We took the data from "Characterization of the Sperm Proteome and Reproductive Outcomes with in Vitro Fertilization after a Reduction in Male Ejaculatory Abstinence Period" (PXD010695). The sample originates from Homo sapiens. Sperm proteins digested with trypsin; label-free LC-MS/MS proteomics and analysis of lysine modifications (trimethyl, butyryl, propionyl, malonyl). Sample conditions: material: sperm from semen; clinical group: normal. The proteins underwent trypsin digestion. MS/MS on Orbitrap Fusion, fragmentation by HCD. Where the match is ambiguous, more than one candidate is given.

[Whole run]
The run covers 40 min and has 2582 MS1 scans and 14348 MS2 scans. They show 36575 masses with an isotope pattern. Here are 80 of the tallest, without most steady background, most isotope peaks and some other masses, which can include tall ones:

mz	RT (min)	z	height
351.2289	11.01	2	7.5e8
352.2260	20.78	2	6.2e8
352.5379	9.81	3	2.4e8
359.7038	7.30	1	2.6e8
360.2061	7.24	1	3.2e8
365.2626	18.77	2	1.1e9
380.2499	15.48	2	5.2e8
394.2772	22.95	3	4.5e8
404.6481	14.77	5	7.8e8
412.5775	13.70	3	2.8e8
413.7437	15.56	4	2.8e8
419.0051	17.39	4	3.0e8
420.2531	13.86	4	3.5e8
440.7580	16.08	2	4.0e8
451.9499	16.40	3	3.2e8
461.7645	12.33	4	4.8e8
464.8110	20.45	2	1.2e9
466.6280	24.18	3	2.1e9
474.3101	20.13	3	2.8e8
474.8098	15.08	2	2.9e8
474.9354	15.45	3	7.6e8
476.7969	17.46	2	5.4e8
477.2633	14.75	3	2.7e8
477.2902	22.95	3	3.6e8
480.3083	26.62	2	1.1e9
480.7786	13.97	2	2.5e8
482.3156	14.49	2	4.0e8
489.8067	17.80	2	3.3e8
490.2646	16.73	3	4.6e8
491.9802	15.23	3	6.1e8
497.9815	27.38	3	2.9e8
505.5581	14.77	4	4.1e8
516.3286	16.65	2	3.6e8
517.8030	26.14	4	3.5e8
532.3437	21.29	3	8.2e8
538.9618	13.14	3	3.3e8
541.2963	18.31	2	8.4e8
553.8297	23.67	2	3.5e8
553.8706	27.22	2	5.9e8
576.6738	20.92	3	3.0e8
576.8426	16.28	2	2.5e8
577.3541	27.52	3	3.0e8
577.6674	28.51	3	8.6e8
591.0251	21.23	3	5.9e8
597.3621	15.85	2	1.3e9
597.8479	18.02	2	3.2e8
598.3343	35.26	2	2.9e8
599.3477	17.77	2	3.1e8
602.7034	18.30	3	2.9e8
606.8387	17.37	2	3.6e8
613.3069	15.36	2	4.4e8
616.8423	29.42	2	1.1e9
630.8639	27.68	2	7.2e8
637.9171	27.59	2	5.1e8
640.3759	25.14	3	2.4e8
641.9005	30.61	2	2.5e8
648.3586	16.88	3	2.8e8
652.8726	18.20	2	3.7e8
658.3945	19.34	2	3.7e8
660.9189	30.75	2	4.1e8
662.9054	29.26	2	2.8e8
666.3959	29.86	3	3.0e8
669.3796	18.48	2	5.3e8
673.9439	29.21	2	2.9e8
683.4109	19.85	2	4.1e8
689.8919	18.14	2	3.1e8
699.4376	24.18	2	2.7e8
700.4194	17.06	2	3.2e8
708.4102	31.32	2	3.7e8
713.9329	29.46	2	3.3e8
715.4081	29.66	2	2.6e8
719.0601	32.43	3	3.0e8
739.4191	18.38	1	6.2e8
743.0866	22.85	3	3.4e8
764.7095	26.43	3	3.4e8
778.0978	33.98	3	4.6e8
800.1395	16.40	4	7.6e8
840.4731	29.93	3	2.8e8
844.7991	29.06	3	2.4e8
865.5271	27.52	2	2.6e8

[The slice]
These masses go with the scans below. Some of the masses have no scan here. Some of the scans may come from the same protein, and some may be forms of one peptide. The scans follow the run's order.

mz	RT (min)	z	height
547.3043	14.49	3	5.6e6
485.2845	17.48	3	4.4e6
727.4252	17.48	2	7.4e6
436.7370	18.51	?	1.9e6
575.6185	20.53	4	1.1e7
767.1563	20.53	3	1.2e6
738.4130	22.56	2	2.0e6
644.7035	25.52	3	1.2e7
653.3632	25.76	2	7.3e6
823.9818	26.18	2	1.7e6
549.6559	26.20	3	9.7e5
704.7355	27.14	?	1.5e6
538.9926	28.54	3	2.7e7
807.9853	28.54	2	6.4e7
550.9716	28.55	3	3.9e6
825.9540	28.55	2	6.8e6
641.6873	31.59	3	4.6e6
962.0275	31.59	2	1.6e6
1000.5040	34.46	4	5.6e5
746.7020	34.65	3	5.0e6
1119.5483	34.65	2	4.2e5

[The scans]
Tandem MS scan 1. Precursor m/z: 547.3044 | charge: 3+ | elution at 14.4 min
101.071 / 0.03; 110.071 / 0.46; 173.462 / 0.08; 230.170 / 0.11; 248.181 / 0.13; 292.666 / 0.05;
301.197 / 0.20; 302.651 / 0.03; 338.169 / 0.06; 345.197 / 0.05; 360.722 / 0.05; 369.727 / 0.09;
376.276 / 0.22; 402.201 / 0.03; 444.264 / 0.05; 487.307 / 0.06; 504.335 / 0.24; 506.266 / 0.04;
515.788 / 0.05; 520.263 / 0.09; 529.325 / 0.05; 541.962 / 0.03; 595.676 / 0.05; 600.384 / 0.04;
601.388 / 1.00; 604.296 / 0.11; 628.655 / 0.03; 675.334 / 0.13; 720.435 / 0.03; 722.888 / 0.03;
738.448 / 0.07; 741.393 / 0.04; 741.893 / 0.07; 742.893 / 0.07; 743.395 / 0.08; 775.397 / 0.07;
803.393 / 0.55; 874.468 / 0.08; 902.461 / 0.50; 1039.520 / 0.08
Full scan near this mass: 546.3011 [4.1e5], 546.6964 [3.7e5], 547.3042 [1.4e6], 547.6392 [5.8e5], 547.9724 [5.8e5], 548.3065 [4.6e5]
Explained peaks:
  101.071 immonium Q
  110.071 immonium H
  230.170 intact tag
  301.197 y(3)++
  345.197 b(1)+
  369.727 y(4)++
  376.276 y(1)+
  444.264 b(2)+
  487.307 y(2)-NH3+
  504.335 y(2)+
  520.263 b(7)++
  601.388 y(3)+
  604.296 b(3)+
  675.334 b(4)+
  720.435 y(4)-H2O+
  738.448 y(4)+
  775.397 a(5)+
  803.393 b(5)+
  874.468 a(6)+
  902.461 b(6)+
  1039.520 b(7)+
Top hit: (+229.16)-DVC(+57.02)AQVHPQK(+229.16)
Reliability: near certain
Could also be: none
Source protein: Prostate-specific antigen (KLK3, P07288)

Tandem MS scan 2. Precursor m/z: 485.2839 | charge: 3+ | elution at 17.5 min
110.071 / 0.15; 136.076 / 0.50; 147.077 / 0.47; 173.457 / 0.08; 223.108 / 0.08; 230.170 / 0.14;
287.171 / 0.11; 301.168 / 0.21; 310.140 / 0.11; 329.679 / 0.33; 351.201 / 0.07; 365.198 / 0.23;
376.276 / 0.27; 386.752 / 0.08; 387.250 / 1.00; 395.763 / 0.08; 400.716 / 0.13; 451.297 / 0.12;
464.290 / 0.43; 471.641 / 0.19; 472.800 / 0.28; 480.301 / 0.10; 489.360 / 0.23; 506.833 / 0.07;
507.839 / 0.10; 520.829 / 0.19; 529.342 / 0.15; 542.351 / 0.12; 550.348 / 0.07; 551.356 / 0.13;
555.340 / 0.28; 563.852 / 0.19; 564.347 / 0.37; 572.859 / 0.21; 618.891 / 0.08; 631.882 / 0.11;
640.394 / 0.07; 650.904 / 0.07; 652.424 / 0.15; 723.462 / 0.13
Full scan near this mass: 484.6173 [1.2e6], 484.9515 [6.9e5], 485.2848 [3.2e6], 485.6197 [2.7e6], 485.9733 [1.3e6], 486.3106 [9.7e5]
Explained peaks:
  110.071 immonium H
  136.076 immonium Y
  230.170 intact tag
  301.168 b(3)++
  329.679 b(4)++
  365.198 b(5)++
  376.276 y(1)+
  400.716 b(6)++
  489.360 y(2)+
  652.424 y(3)+
  723.462 y(4)+
Top hit: (+229.16)-AYHGAAYLK(+229.16) picked at isotope +2
Reliability: very likely
Could also be: none
Source protein: Kelch-like protein 10 (KLHL10, Q6JEL2)

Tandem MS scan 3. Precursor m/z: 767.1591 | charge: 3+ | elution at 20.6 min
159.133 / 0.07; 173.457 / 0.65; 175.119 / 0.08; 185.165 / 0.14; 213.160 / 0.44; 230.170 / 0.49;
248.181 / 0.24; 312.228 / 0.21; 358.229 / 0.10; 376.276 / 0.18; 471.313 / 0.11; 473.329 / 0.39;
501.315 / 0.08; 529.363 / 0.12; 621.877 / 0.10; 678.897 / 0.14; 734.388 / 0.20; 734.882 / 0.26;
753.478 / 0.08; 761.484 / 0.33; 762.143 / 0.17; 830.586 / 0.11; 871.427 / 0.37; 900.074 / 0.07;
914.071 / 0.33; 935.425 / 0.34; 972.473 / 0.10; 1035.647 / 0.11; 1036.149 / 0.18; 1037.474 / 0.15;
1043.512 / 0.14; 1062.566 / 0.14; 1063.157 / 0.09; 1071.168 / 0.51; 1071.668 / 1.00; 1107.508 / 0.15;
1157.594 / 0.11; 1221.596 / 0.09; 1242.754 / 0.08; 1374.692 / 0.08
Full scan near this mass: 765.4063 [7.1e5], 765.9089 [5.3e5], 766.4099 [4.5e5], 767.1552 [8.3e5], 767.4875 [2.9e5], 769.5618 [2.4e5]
Explained peaks:
  230.170 intact tag
  376.276 y(1)+
  473.329 y(2)+
  529.363 y(5)++
  621.877 b(7)++
  678.897 b(8)++
  761.484 parent-NH3+++
  830.586 y(3)+
  914.071 b(10)++
  1242.754 b(7)+
Top hit: (+229.16)-LK(+229.16)NGELENIK(+229.16)PK(+229.16)
Reliability: very likely
Could also be: none
Source protein: Platelet-activating factor acetylhydrolase IB subunit alpha2 (PAFAH1B2, P68402)

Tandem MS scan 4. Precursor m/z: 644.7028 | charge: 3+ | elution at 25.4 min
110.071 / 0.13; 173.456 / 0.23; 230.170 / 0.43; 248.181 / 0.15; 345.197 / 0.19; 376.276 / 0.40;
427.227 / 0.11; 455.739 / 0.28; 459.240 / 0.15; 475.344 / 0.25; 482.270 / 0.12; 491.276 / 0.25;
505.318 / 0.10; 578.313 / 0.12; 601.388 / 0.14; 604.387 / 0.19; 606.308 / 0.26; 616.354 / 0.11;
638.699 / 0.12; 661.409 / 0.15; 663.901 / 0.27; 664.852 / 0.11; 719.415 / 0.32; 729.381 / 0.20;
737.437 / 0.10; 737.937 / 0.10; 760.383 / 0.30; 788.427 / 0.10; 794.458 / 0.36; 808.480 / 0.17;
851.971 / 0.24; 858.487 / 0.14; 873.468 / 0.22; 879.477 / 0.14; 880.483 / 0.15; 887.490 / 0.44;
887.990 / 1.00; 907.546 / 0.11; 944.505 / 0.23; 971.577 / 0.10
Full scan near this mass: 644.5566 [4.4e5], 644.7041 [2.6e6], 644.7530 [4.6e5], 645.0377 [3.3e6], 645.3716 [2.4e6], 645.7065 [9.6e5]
Explained peaks:
  230.170 intact tag
  345.197 b(1)+
  376.276 y(1)+
  459.240 b(2)+
  475.344 y(2)+
  578.313 a(3)+
  604.387 y(3)+
  606.308 b(3)+
  638.699 parent-H2O+++
  663.901 y(10)++
  719.415 y(4)+
  729.381 b(11)++
  737.437 y(11)++
  737.937 y(11)++ M+1
  760.383 b(5)+
  794.458 y(12)++
  858.487 y(5)-NH3+
  873.468 b(6)+
  944.505 b(7)+
  971.577 y(6)-NH3+
Top hit: (+229.16)-DNFPGLALRDEVK(+229.16)
Reliability: near certain
Could also be: none
Source protein: Kelch-like protein 10 (KLHL10, Q6JEL2)

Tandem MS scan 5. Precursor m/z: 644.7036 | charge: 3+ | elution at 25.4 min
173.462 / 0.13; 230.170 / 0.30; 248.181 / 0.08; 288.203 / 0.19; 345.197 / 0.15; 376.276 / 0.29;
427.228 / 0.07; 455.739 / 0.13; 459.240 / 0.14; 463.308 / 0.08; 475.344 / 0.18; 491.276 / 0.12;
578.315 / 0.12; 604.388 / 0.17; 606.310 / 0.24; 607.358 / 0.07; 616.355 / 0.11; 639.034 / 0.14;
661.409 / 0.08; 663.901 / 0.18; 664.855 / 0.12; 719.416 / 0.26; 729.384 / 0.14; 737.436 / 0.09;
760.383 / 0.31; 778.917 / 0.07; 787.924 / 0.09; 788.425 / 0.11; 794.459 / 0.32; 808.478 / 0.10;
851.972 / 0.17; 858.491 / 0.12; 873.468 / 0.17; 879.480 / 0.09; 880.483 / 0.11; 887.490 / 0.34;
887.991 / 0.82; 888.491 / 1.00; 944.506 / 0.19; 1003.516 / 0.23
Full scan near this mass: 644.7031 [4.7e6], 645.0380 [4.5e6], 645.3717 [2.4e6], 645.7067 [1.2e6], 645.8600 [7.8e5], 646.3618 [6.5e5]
The same precursor as scan 4 and at about the same time. Recurring here: that scan's b(11)++, y(1)+, y(2)+, y(3)+, y(4)+, y(10)++, y(11)++ and y(12)++.
Explained peaks:
  230.170 intact tag
  345.197 b(1)+
  376.276 y(1)+
  459.240 b(2)+
  475.344 y(2)+
  578.315 a(3)+
  604.388 y(3)+
  606.310 b(3)+
  639.034 parent-NH3+++
  663.901 y(10)++
  719.416 y(4)+
  729.384 b(11)++
  737.436 y(11)++
  760.383 b(5)+
  778.917 b(12)++
  794.459 y(12)++
  858.491 y(5)-NH3+
  873.468 b(6)+
  944.506 b(7)+
Top hit: (+229.16)-DNFPGLALRDEVK(+229.16)
Reliability: near certain
Could also be: none
Source protein: Kelch-like protein 10 (KLHL10, Q6JEL2)

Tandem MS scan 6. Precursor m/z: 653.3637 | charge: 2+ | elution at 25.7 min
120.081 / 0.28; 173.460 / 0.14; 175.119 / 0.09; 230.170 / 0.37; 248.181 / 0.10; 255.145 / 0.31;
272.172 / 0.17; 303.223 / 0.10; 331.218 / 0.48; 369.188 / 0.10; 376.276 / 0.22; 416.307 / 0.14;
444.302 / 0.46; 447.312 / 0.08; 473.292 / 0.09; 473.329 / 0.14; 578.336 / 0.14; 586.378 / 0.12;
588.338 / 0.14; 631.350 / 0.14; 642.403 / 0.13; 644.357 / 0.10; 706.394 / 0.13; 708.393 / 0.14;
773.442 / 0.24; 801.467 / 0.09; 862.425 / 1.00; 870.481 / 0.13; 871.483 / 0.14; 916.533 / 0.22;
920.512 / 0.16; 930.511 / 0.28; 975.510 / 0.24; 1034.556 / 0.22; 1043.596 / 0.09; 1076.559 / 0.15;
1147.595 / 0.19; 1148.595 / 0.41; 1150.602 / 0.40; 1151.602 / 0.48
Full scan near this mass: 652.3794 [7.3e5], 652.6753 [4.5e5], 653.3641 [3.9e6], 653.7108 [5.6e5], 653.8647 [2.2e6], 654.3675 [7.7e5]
Explained peaks:
  120.081 immonium F
  175.119 y(1)+
  230.170 intact tag
  255.145 y(2)-NH3+
  272.172 y(2)+
  303.223 a(1)+
  331.218 b(1)+
  369.188 y(3)-NH3+
  416.307 a(2)+
  444.302 b(2)+
  642.403 b(4)+
  644.357 parent-H2O++
  773.442 b(5)+
  862.425 y(7)+
  920.512 b(6)+
  975.510 y(8)+
  1034.556 b(7)+
Top hit: (+229.16)-TIPTMFNPR
Reliability: near certain
Could also be: none
Source protein: Kelch-like protein 10 (KLHL10, Q6JEL2)

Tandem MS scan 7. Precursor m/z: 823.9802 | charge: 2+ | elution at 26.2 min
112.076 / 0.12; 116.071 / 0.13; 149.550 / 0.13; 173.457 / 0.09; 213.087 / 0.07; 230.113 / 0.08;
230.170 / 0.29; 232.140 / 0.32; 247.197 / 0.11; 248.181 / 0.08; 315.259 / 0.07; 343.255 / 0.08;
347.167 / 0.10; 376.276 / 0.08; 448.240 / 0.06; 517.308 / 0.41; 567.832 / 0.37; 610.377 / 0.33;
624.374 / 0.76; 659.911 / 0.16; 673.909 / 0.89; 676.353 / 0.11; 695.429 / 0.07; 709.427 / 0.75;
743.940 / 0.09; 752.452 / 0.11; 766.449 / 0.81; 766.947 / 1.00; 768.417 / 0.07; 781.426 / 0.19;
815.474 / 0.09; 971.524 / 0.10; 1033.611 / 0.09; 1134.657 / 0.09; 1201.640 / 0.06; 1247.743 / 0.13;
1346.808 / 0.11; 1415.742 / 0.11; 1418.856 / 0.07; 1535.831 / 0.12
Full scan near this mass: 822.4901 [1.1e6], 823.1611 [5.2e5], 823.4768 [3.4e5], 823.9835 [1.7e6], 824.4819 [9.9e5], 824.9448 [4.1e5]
Explained peaks:
  116.071 y(1)+
  213.087 y(2)-NH3+
  230.113 y(2)+
  230.170 intact tag
  448.240 b(1)+
  567.832 b(5)++
  624.374 b(6)++
  673.909 b(7)++
  709.427 b(8)++
  766.449 b(9)++
  766.947 b(9)++ M+1
  815.474 parent-NH3++
  1033.611 b(4)+
  1134.657 b(5)+
  1247.743 b(6)+
  1346.808 b(7)+
Top hit: (+229.16)-W(+31.99)IK(+229.16)DTIVANP
Reliability: very likely
Could also be: none
Source protein: Prostate-specific antigen (KLK3, P07288)

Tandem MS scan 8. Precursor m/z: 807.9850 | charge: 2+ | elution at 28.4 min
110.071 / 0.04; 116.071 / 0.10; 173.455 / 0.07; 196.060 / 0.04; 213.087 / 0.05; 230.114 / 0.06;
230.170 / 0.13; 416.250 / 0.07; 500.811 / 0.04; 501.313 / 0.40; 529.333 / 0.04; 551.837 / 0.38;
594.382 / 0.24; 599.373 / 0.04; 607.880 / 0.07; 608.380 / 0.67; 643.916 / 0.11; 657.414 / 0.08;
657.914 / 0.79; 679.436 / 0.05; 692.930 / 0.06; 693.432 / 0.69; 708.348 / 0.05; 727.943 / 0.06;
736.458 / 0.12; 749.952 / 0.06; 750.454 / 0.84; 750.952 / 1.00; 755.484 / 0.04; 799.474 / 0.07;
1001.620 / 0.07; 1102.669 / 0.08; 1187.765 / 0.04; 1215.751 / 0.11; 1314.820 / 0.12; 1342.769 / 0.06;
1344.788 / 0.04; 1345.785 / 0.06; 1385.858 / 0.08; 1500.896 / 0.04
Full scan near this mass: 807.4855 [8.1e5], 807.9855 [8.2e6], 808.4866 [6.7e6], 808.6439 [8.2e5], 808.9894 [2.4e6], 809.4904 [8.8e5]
Relative to scan 7, the neutral mass is about 31.99 Da lighter. The peaks in common include scan 7's y(1)+ and y(2)+. Moved by the same mass, divided by the ion's charge: that scan's b(1)+ to 416.250, b(4)+ to 1001.620, b(5)+ to 1102.669, b(5)++ to 551.837, b(6)+ to 1215.751.
Explained peaks:
  116.071 y(1)+
  213.087 y(2)-NH3+
  230.114 y(2)+
  230.170 intact tag
  416.250 b(1)+
  529.333 b(2)+
  551.837 b(5)++
  599.373 b(6)-H2O++
  608.380 b(6)++
  657.914 b(7)++
  693.432 b(8)++
  750.454 b(9)++
  750.952 b(9)++ M+1
  799.474 parent-NH3++
  1001.620 b(4)+
  1102.669 b(5)+
  1215.751 b(6)+
  1314.820 b(7)+
  1385.858 b(8)+
Top hit: (+229.16)-WIK(+229.16)DTIVANP
Reliability: near certain
Could also be: none
Source protein: Prostate-specific antigen (KLK3, P07288)

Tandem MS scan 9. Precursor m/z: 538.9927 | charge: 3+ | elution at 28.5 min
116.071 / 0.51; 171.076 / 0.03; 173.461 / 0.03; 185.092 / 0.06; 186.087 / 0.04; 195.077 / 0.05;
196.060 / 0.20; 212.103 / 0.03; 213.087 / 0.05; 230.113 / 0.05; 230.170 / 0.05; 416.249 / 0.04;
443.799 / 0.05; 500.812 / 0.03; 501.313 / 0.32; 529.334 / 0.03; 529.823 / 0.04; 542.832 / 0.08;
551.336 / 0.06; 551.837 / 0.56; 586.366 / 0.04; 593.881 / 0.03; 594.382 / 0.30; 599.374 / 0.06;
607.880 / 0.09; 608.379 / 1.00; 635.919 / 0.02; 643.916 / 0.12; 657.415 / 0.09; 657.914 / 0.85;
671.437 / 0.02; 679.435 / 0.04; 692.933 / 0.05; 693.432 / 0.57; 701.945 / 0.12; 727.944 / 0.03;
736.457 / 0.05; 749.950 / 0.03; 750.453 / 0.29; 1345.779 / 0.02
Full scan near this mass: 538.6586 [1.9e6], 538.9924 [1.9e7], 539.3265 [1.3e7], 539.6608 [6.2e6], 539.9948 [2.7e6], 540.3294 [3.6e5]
The same neutral mass as scan 8, in a different charge state and at about the same time. The peaks in common include scan 8's b(2)+, b(5)++, b(6)++, b(7)++, b(8)++, b(9)++, y(1)+ and y(2)+.
Explained peaks:
  116.071 y(1)+
  186.087 AN internal
  212.103 y(2)-H2O+
  213.087 y(2)-NH3+
  230.113 y(2)+
  230.170 intact tag
  416.249 b(1)+
  443.799 b(3)++
  501.313 b(4)++
  529.334 b(2)+
  542.832 b(5)-H2O++
  551.837 b(5)++
  599.374 b(6)-H2O++
  608.379 b(6)++
  657.914 b(7)++
  693.432 b(8)++
  750.453 b(9)++
Top hit: (+229.16)-WIK(+229.16)DTIVANP
Reliability: near certain
Could also be: none
Source protein: Prostate-specific antigen (KLK3, P07288)

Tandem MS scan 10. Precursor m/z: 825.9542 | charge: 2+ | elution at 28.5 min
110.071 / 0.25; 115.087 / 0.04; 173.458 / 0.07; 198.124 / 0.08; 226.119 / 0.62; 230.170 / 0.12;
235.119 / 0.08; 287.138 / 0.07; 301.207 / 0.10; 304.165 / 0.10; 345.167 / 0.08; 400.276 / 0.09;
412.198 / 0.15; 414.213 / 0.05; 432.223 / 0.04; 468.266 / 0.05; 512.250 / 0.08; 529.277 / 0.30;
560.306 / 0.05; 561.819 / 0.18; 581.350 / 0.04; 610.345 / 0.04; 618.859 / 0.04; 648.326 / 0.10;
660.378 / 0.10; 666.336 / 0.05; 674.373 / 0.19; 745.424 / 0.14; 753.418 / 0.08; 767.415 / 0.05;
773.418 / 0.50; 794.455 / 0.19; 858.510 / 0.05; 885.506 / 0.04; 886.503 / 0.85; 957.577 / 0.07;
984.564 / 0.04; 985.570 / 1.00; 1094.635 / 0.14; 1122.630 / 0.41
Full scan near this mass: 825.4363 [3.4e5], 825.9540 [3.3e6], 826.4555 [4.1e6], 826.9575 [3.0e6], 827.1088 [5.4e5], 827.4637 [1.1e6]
Explained peaks:
  110.071 immonium H
  198.124 PQ-CO internal
  226.119 PQ internal
  230.170 intact tag
  235.119 HP internal
  301.207 b(1)+
  304.165 y(2)+
  400.276 b(2)+
  412.198 PQW internal
  414.213 y(3)-H2O+
  432.223 y(3)+
  512.250 y(4)-NH3+
  529.277 y(4)+
  560.306 b(3)+
  561.819 b(9)++
  610.345 b(10)++
  666.336 y(5)+
  674.373 b(11)++
  745.424 a(6)+
  767.415 b(12)++
  773.418 b(6)+
  858.510 a(7)+
  886.503 b(7)+
  957.577 a(8)+
  985.570 b(8)+
  1094.635 a(9)+
  1122.630 b(9)+
Top hit: (+229.16)-AVC(+57.02)GGVLVHPQWV
Reliability: near certain
Could also be: none
Source protein: Prostate-specific antigen (KLK3, P07288)

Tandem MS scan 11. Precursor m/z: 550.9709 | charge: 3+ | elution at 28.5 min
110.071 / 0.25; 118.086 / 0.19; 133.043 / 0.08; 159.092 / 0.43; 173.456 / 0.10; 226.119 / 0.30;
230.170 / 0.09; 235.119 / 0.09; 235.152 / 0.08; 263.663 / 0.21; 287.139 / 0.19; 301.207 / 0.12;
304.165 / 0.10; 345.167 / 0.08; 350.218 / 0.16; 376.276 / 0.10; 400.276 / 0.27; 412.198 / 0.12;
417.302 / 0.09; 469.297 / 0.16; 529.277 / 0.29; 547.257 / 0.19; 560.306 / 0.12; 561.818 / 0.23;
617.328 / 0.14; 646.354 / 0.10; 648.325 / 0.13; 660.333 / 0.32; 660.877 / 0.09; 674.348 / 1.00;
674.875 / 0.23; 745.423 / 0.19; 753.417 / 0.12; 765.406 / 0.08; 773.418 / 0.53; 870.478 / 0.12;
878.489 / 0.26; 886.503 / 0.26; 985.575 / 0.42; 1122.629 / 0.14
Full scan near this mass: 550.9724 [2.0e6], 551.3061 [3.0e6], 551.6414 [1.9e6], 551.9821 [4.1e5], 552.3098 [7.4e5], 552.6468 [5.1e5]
Same neutral mass as scan 10, at another charge and at about the same time. Shared peaks include that scan's b(3)+, b(6)+, b(7)+, b(8)+, b(9)+, b(9)++, y(2)+ and y(4)+.
Explained peaks:
  110.071 immonium H
  118.086 y(1)+
  133.043 immonium C(cam)
  159.092 immonium W
  226.119 PQ internal
  230.170 intact tag
  235.119 HP internal
  301.207 b(1)+
  304.165 y(2)+
  350.218 LVH internal
  400.276 b(2)+
  412.198 PQW internal
  529.277 y(4)+
  560.306 b(3)+
  561.818 b(9)++
  617.328 b(4)+
  646.354 a(5)+
  674.348 b(5)+
  745.423 a(6)+
  765.406 y(6)+
  773.418 b(6)+
  878.489 y(7)+
  886.503 b(7)+
  985.575 b(8)+
  1122.629 b(9)+
Top hit: (+229.16)-AVC(+57.02)GGVLVHPQWV
Reliability: near certain
Could also be: none
Source protein: Prostate-specific antigen (KLK3, P07288)

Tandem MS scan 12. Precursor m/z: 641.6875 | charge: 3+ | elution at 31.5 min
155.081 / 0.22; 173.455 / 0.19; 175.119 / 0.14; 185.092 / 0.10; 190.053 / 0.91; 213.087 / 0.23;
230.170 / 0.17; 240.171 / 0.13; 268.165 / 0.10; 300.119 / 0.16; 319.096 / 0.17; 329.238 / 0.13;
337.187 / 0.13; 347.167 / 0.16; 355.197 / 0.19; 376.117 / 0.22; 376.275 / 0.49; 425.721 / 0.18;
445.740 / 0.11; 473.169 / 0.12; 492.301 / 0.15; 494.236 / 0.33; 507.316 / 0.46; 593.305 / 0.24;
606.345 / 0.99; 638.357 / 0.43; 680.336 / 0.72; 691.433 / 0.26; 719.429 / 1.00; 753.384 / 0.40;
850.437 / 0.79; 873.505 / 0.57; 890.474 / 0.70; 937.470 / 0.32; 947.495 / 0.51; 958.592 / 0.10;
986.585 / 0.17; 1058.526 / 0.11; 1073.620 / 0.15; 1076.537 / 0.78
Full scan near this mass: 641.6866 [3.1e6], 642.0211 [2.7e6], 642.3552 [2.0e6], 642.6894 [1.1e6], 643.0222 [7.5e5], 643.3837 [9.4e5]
Explained peaks:
  155.081 PG internal
  185.092 SP internal
  213.087 PD internal
  230.170 intact tag
  268.165 IPG internal
  300.119 SPD internal
  329.238 b(1)+
  355.197 PGIS internal
  376.275 y(1)+
  425.721 y(5)++
  492.301 b(2)+
  507.316 y(2)+
  606.345 b(3)+
  638.357 y(3)+
  691.433 a(4)+
  719.429 b(4)+
  753.384 y(4)+
  850.437 y(5)+
  873.505 b(6)+
  937.470 y(6)+
  958.592 a(7)+
  986.585 b(7)+
  1073.620 b(8)+
Top hit: (+229.16)-VYNIPGISPDMMK(+229.16)
Reliability: near certain
Could also be: none
Source protein: Kelch-like protein 10 (KLHL10, Q6JEL2)

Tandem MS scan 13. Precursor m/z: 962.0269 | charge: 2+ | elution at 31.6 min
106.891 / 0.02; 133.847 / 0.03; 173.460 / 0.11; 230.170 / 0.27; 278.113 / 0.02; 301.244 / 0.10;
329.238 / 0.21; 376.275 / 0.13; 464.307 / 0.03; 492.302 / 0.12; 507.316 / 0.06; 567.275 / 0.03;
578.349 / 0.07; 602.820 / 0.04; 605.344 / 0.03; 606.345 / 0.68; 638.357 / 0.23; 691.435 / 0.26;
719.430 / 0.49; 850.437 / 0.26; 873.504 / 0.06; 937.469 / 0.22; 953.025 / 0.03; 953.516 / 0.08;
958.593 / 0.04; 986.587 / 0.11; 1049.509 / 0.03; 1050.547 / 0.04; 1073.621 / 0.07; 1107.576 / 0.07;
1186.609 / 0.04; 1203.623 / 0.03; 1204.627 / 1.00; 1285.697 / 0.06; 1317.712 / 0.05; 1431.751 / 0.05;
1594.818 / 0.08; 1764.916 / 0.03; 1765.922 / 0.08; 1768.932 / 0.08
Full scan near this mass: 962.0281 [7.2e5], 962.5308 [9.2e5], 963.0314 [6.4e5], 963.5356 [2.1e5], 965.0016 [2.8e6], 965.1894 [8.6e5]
The same neutral mass as scan 12, at another charge and at about the same time. Shared peaks include that scan's b(6)+, b(7)+, b(8)+, y(1)+, y(2)+, y(3)+, y(5)+ and y(6)+.
Explained peaks:
  230.170 intact tag
  278.113 YN internal
  301.244 a(1)+
  329.238 b(1)+
  376.275 y(1)+
  464.307 a(2)+
  492.302 b(2)+
  507.316 y(2)+
  567.275 PGISPD internal
  578.349 a(3)+
  602.820 y(9)++
  606.345 b(3)+
  638.357 y(3)+
  691.435 a(4)+
  719.430 b(4)+
  850.437 y(5)+
  873.504 b(6)+
  937.469 y(6)+
  953.025 parent-H2O++
  953.516 parent-NH3++
  958.593 a(7)+
  986.587 b(7)+
  1050.547 y(7)+
  1073.621 b(8)+
  1107.576 y(8)+
  1186.609 y(9)-H2O+
  1204.627 y(9)+
  1285.697 b(10)+
  1317.712 y(10)+
  1431.751 y(11)+
  1594.818 y(12)+
Top hit: (+229.16)-VYNIPGISPDMMK(+229.16)
Reliability: near certain
Could also be: none
Source protein: Kelch-like protein 10 (KLHL10, Q6JEL2)

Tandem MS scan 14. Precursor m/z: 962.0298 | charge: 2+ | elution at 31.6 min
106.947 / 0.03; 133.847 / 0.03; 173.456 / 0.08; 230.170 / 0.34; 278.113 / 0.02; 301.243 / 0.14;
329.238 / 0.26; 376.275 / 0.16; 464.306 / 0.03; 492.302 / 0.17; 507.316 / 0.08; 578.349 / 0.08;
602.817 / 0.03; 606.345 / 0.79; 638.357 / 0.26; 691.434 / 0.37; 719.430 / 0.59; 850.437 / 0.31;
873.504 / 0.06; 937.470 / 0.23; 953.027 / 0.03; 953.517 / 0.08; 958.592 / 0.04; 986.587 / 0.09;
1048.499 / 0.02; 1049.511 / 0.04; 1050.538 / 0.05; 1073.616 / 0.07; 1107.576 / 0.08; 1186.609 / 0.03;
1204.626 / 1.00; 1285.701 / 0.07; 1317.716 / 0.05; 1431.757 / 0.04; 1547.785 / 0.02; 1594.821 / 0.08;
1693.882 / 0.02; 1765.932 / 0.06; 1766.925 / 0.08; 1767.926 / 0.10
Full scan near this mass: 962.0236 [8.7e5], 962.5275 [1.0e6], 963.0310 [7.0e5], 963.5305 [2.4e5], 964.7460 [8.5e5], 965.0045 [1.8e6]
The same neutral mass as scan 12, in a different charge state and at about the same time. Recurring here: scan 12's b(6)+, b(7)+, b(8)+, y(1)+, y(2)+, y(3)+, y(5)+ and y(6)+.
Explained peaks:
  230.170 intact tag
  278.113 YN internal
  301.243 a(1)+
  329.238 b(1)+
  376.275 y(1)+
  464.306 a(2)+
  492.302 b(2)+
  507.316 y(2)+
  578.349 a(3)+
  602.817 y(9)++
  606.345 b(3)+
  638.357 y(3)+
  691.434 a(4)+
  719.430 b(4)+
  850.437 y(5)+
  873.504 b(6)+
  937.470 y(6)+
  953.027 parent-H2O++
  953.517 parent-NH3++
  958.592 a(7)+
  986.587 b(7)+
  1073.616 b(8)+
  1107.576 y(8)+
  1186.609 y(9)-H2O+
  1204.626 y(9)+
  1285.701 b(10)+
  1317.716 y(10)+
  1431.757 y(11)+
  1547.785 b(12)+
  1594.821 y(12)+
Top hit: (+229.16)-VYNIPGISPDMMK(+229.16)
Reliability: near certain
Could also be: none
Source protein: Kelch-like protein 10 (KLHL10, Q6JEL2)

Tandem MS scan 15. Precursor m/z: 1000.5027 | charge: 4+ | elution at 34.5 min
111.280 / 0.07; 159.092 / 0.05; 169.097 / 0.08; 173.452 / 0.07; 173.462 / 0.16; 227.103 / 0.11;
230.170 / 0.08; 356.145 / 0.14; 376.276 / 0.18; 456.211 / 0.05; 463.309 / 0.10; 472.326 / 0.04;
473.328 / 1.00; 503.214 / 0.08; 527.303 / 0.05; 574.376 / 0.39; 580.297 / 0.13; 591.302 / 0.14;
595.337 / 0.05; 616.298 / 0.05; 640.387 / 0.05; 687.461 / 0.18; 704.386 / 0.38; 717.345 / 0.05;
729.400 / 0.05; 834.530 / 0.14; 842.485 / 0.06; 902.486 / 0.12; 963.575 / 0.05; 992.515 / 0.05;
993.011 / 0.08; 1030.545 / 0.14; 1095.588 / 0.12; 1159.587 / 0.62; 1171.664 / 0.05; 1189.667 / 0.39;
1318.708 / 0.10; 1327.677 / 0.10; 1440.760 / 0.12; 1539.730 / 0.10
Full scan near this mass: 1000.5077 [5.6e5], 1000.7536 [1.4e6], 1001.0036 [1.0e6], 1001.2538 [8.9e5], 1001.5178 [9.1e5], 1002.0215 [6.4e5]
Explained peaks:
  159.092 immonium W
  169.097 PA internal
  227.103 EP internal
  230.170 intact tag
  356.145 EPE internal
  376.276 y(1)+
  456.211 PTQE internal
  473.328 y(2)+
  503.214 PEEF internal
  527.303 b(3)-CH4SO+
  574.376 y(3)+
  591.302 b(3)+
  595.337 y(8)++
  616.298 PEEFL internal
  640.387 b(4)-CH4SO+
  687.461 y(4)+
  704.386 b(4)+
  717.345 PEEFLT internal
  834.530 y(5)+
  902.486 b(6)+
  963.575 y(6)+
  1030.545 b(7)+
  1095.588 b(8)-CH4SO+
  1159.587 b(8)+
  1171.664 y(8)-H2O+
  1189.667 y(8)+
  1318.708 y(9)+
  1327.677 b(10)+
  1440.760 b(11)+
Top hit: (+229.16)-VM(+15.99)DLPTQEPALGTTC(+57.02)YASGWGSIEPEEFLTPK(+229.16)
Reliability: very likely
Could also be: none
Source protein: Prostate-specific antigen (KLK3, P07288)

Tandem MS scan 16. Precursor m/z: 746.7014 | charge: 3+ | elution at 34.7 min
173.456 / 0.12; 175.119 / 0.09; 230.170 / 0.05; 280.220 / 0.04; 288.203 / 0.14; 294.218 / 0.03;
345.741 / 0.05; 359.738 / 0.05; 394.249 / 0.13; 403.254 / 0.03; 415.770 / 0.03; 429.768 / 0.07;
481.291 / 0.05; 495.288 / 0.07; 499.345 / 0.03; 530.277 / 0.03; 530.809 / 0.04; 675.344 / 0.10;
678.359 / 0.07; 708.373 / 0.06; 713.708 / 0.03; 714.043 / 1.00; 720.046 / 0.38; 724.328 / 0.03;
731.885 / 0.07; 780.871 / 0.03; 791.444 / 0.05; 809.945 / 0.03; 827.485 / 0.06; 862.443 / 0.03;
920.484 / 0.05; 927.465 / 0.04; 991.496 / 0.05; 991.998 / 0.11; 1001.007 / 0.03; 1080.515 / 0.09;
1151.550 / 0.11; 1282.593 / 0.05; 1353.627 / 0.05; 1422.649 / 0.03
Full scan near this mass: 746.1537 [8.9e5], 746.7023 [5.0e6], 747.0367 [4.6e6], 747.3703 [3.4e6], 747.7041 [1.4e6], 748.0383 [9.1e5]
Explained peaks:
  175.119 y(1)+
  230.170 intact tag
  288.203 y(2)+
  294.218 b(1)++
  359.738 b(2)++
  394.249 b(3)-H3PO4++
  429.768 b(4)-H3PO4++
  495.288 b(5)-H3PO4++
  530.809 b(6)-H3PO4++
  675.344 b(8)-H3PO4++
  678.359 y(5)+
  714.043 parent-H3PO4+++
  724.328 b(8)++
  731.885 b(9)-H3PO4++
  780.871 b(9)++
  791.444 y(6)+
  862.443 b(11)-H3PO4++
  920.484 y(7)+
  1080.515 y(8)+
  1151.550 y(9)+
  1282.593 y(10)+
  1353.627 y(11)+
  1422.649 y(12)-H3PO4+
Top hit: (+229.16)-K(+229.16)MS(+79.97)AMAC(+57.02)EIFNELR
Reliability: near certain
Could also be: none
Source protein: Kelch-like protein 10 (KLHL10, Q6JEL2)

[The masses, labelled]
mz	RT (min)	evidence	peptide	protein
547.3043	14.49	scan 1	(+229.16)-DVC(+57.02)AQVHPQK(+229.16)	KLK3
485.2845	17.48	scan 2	(+229.16)-AYHGAAYLK(+229.16) picked at isotope +2	KLHL10
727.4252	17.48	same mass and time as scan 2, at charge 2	(+229.16)-AYHGAAYLK(+229.16) picked at isotope +2	KLHL10
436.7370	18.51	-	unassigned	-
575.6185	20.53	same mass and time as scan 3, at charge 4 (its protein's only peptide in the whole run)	(+229.16)-LK(+229.16)NGELENIK(+229.16)PK(+229.16)	PAFAH1B2 (rests on one peptide)
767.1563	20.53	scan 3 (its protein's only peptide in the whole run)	(+229.16)-LK(+229.16)NGELENIK(+229.16)PK(+229.16)	PAFAH1B2 (rests on one peptide)
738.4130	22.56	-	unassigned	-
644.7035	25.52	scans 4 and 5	(+229.16)-DNFPGLALRDEVK(+229.16)	KLHL10
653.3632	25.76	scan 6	(+229.16)-TIPTMFNPR	KLHL10
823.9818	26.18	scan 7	(+229.16)-W(+31.99)IK(+229.16)DTIVANP	KLK3
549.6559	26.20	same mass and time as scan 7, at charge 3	(+229.16)-W(+31.99)IK(+229.16)DTIVANP	KLK3
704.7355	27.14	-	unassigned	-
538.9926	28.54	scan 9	(+229.16)-WIK(+229.16)DTIVANP	KLK3
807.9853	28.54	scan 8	(+229.16)-WIK(+229.16)DTIVANP	KLK3
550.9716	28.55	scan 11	(+229.16)-AVC(+57.02)GGVLVHPQWV	KLK3
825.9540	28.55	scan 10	(+229.16)-AVC(+57.02)GGVLVHPQWV	KLK3
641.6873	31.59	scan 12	(+229.16)-VYNIPGISPDMMK(+229.16)	KLHL10
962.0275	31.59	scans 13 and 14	(+229.16)-VYNIPGISPDMMK(+229.16)	KLHL10
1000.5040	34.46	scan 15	(+229.16)-VM(+15.99)DLPTQEPALGTTC(+57.02)YASGWGSIEPEEFLTPK(+229.16)	KLK3
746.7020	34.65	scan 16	(+229.16)-K(+229.16)MS(+79.97)AMAC(+57.02)EIFNELR	KLHL10
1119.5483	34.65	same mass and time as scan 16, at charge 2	(+229.16)-K(+229.16)MS(+79.97)AMAC(+57.02)EIFNELR	KLHL10

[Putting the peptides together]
- Scans 1, 7, 8, 9, 10, 11 and 15: 4 peptides of Prostate-specific antigen (KLK3, P07288). These scans cover residues 48-60, 138-169, 182-191 and 252-261 of its 261 residues.
- Scans 2, 4, 5, 6, 12, 13, 14 and 16: 5 peptides of Kelch-like protein 10 (KLHL10, Q6JEL2). These scans cover residues 20-33, 79-91, 330-338, 509-517 and 586-598 of its 608 residues.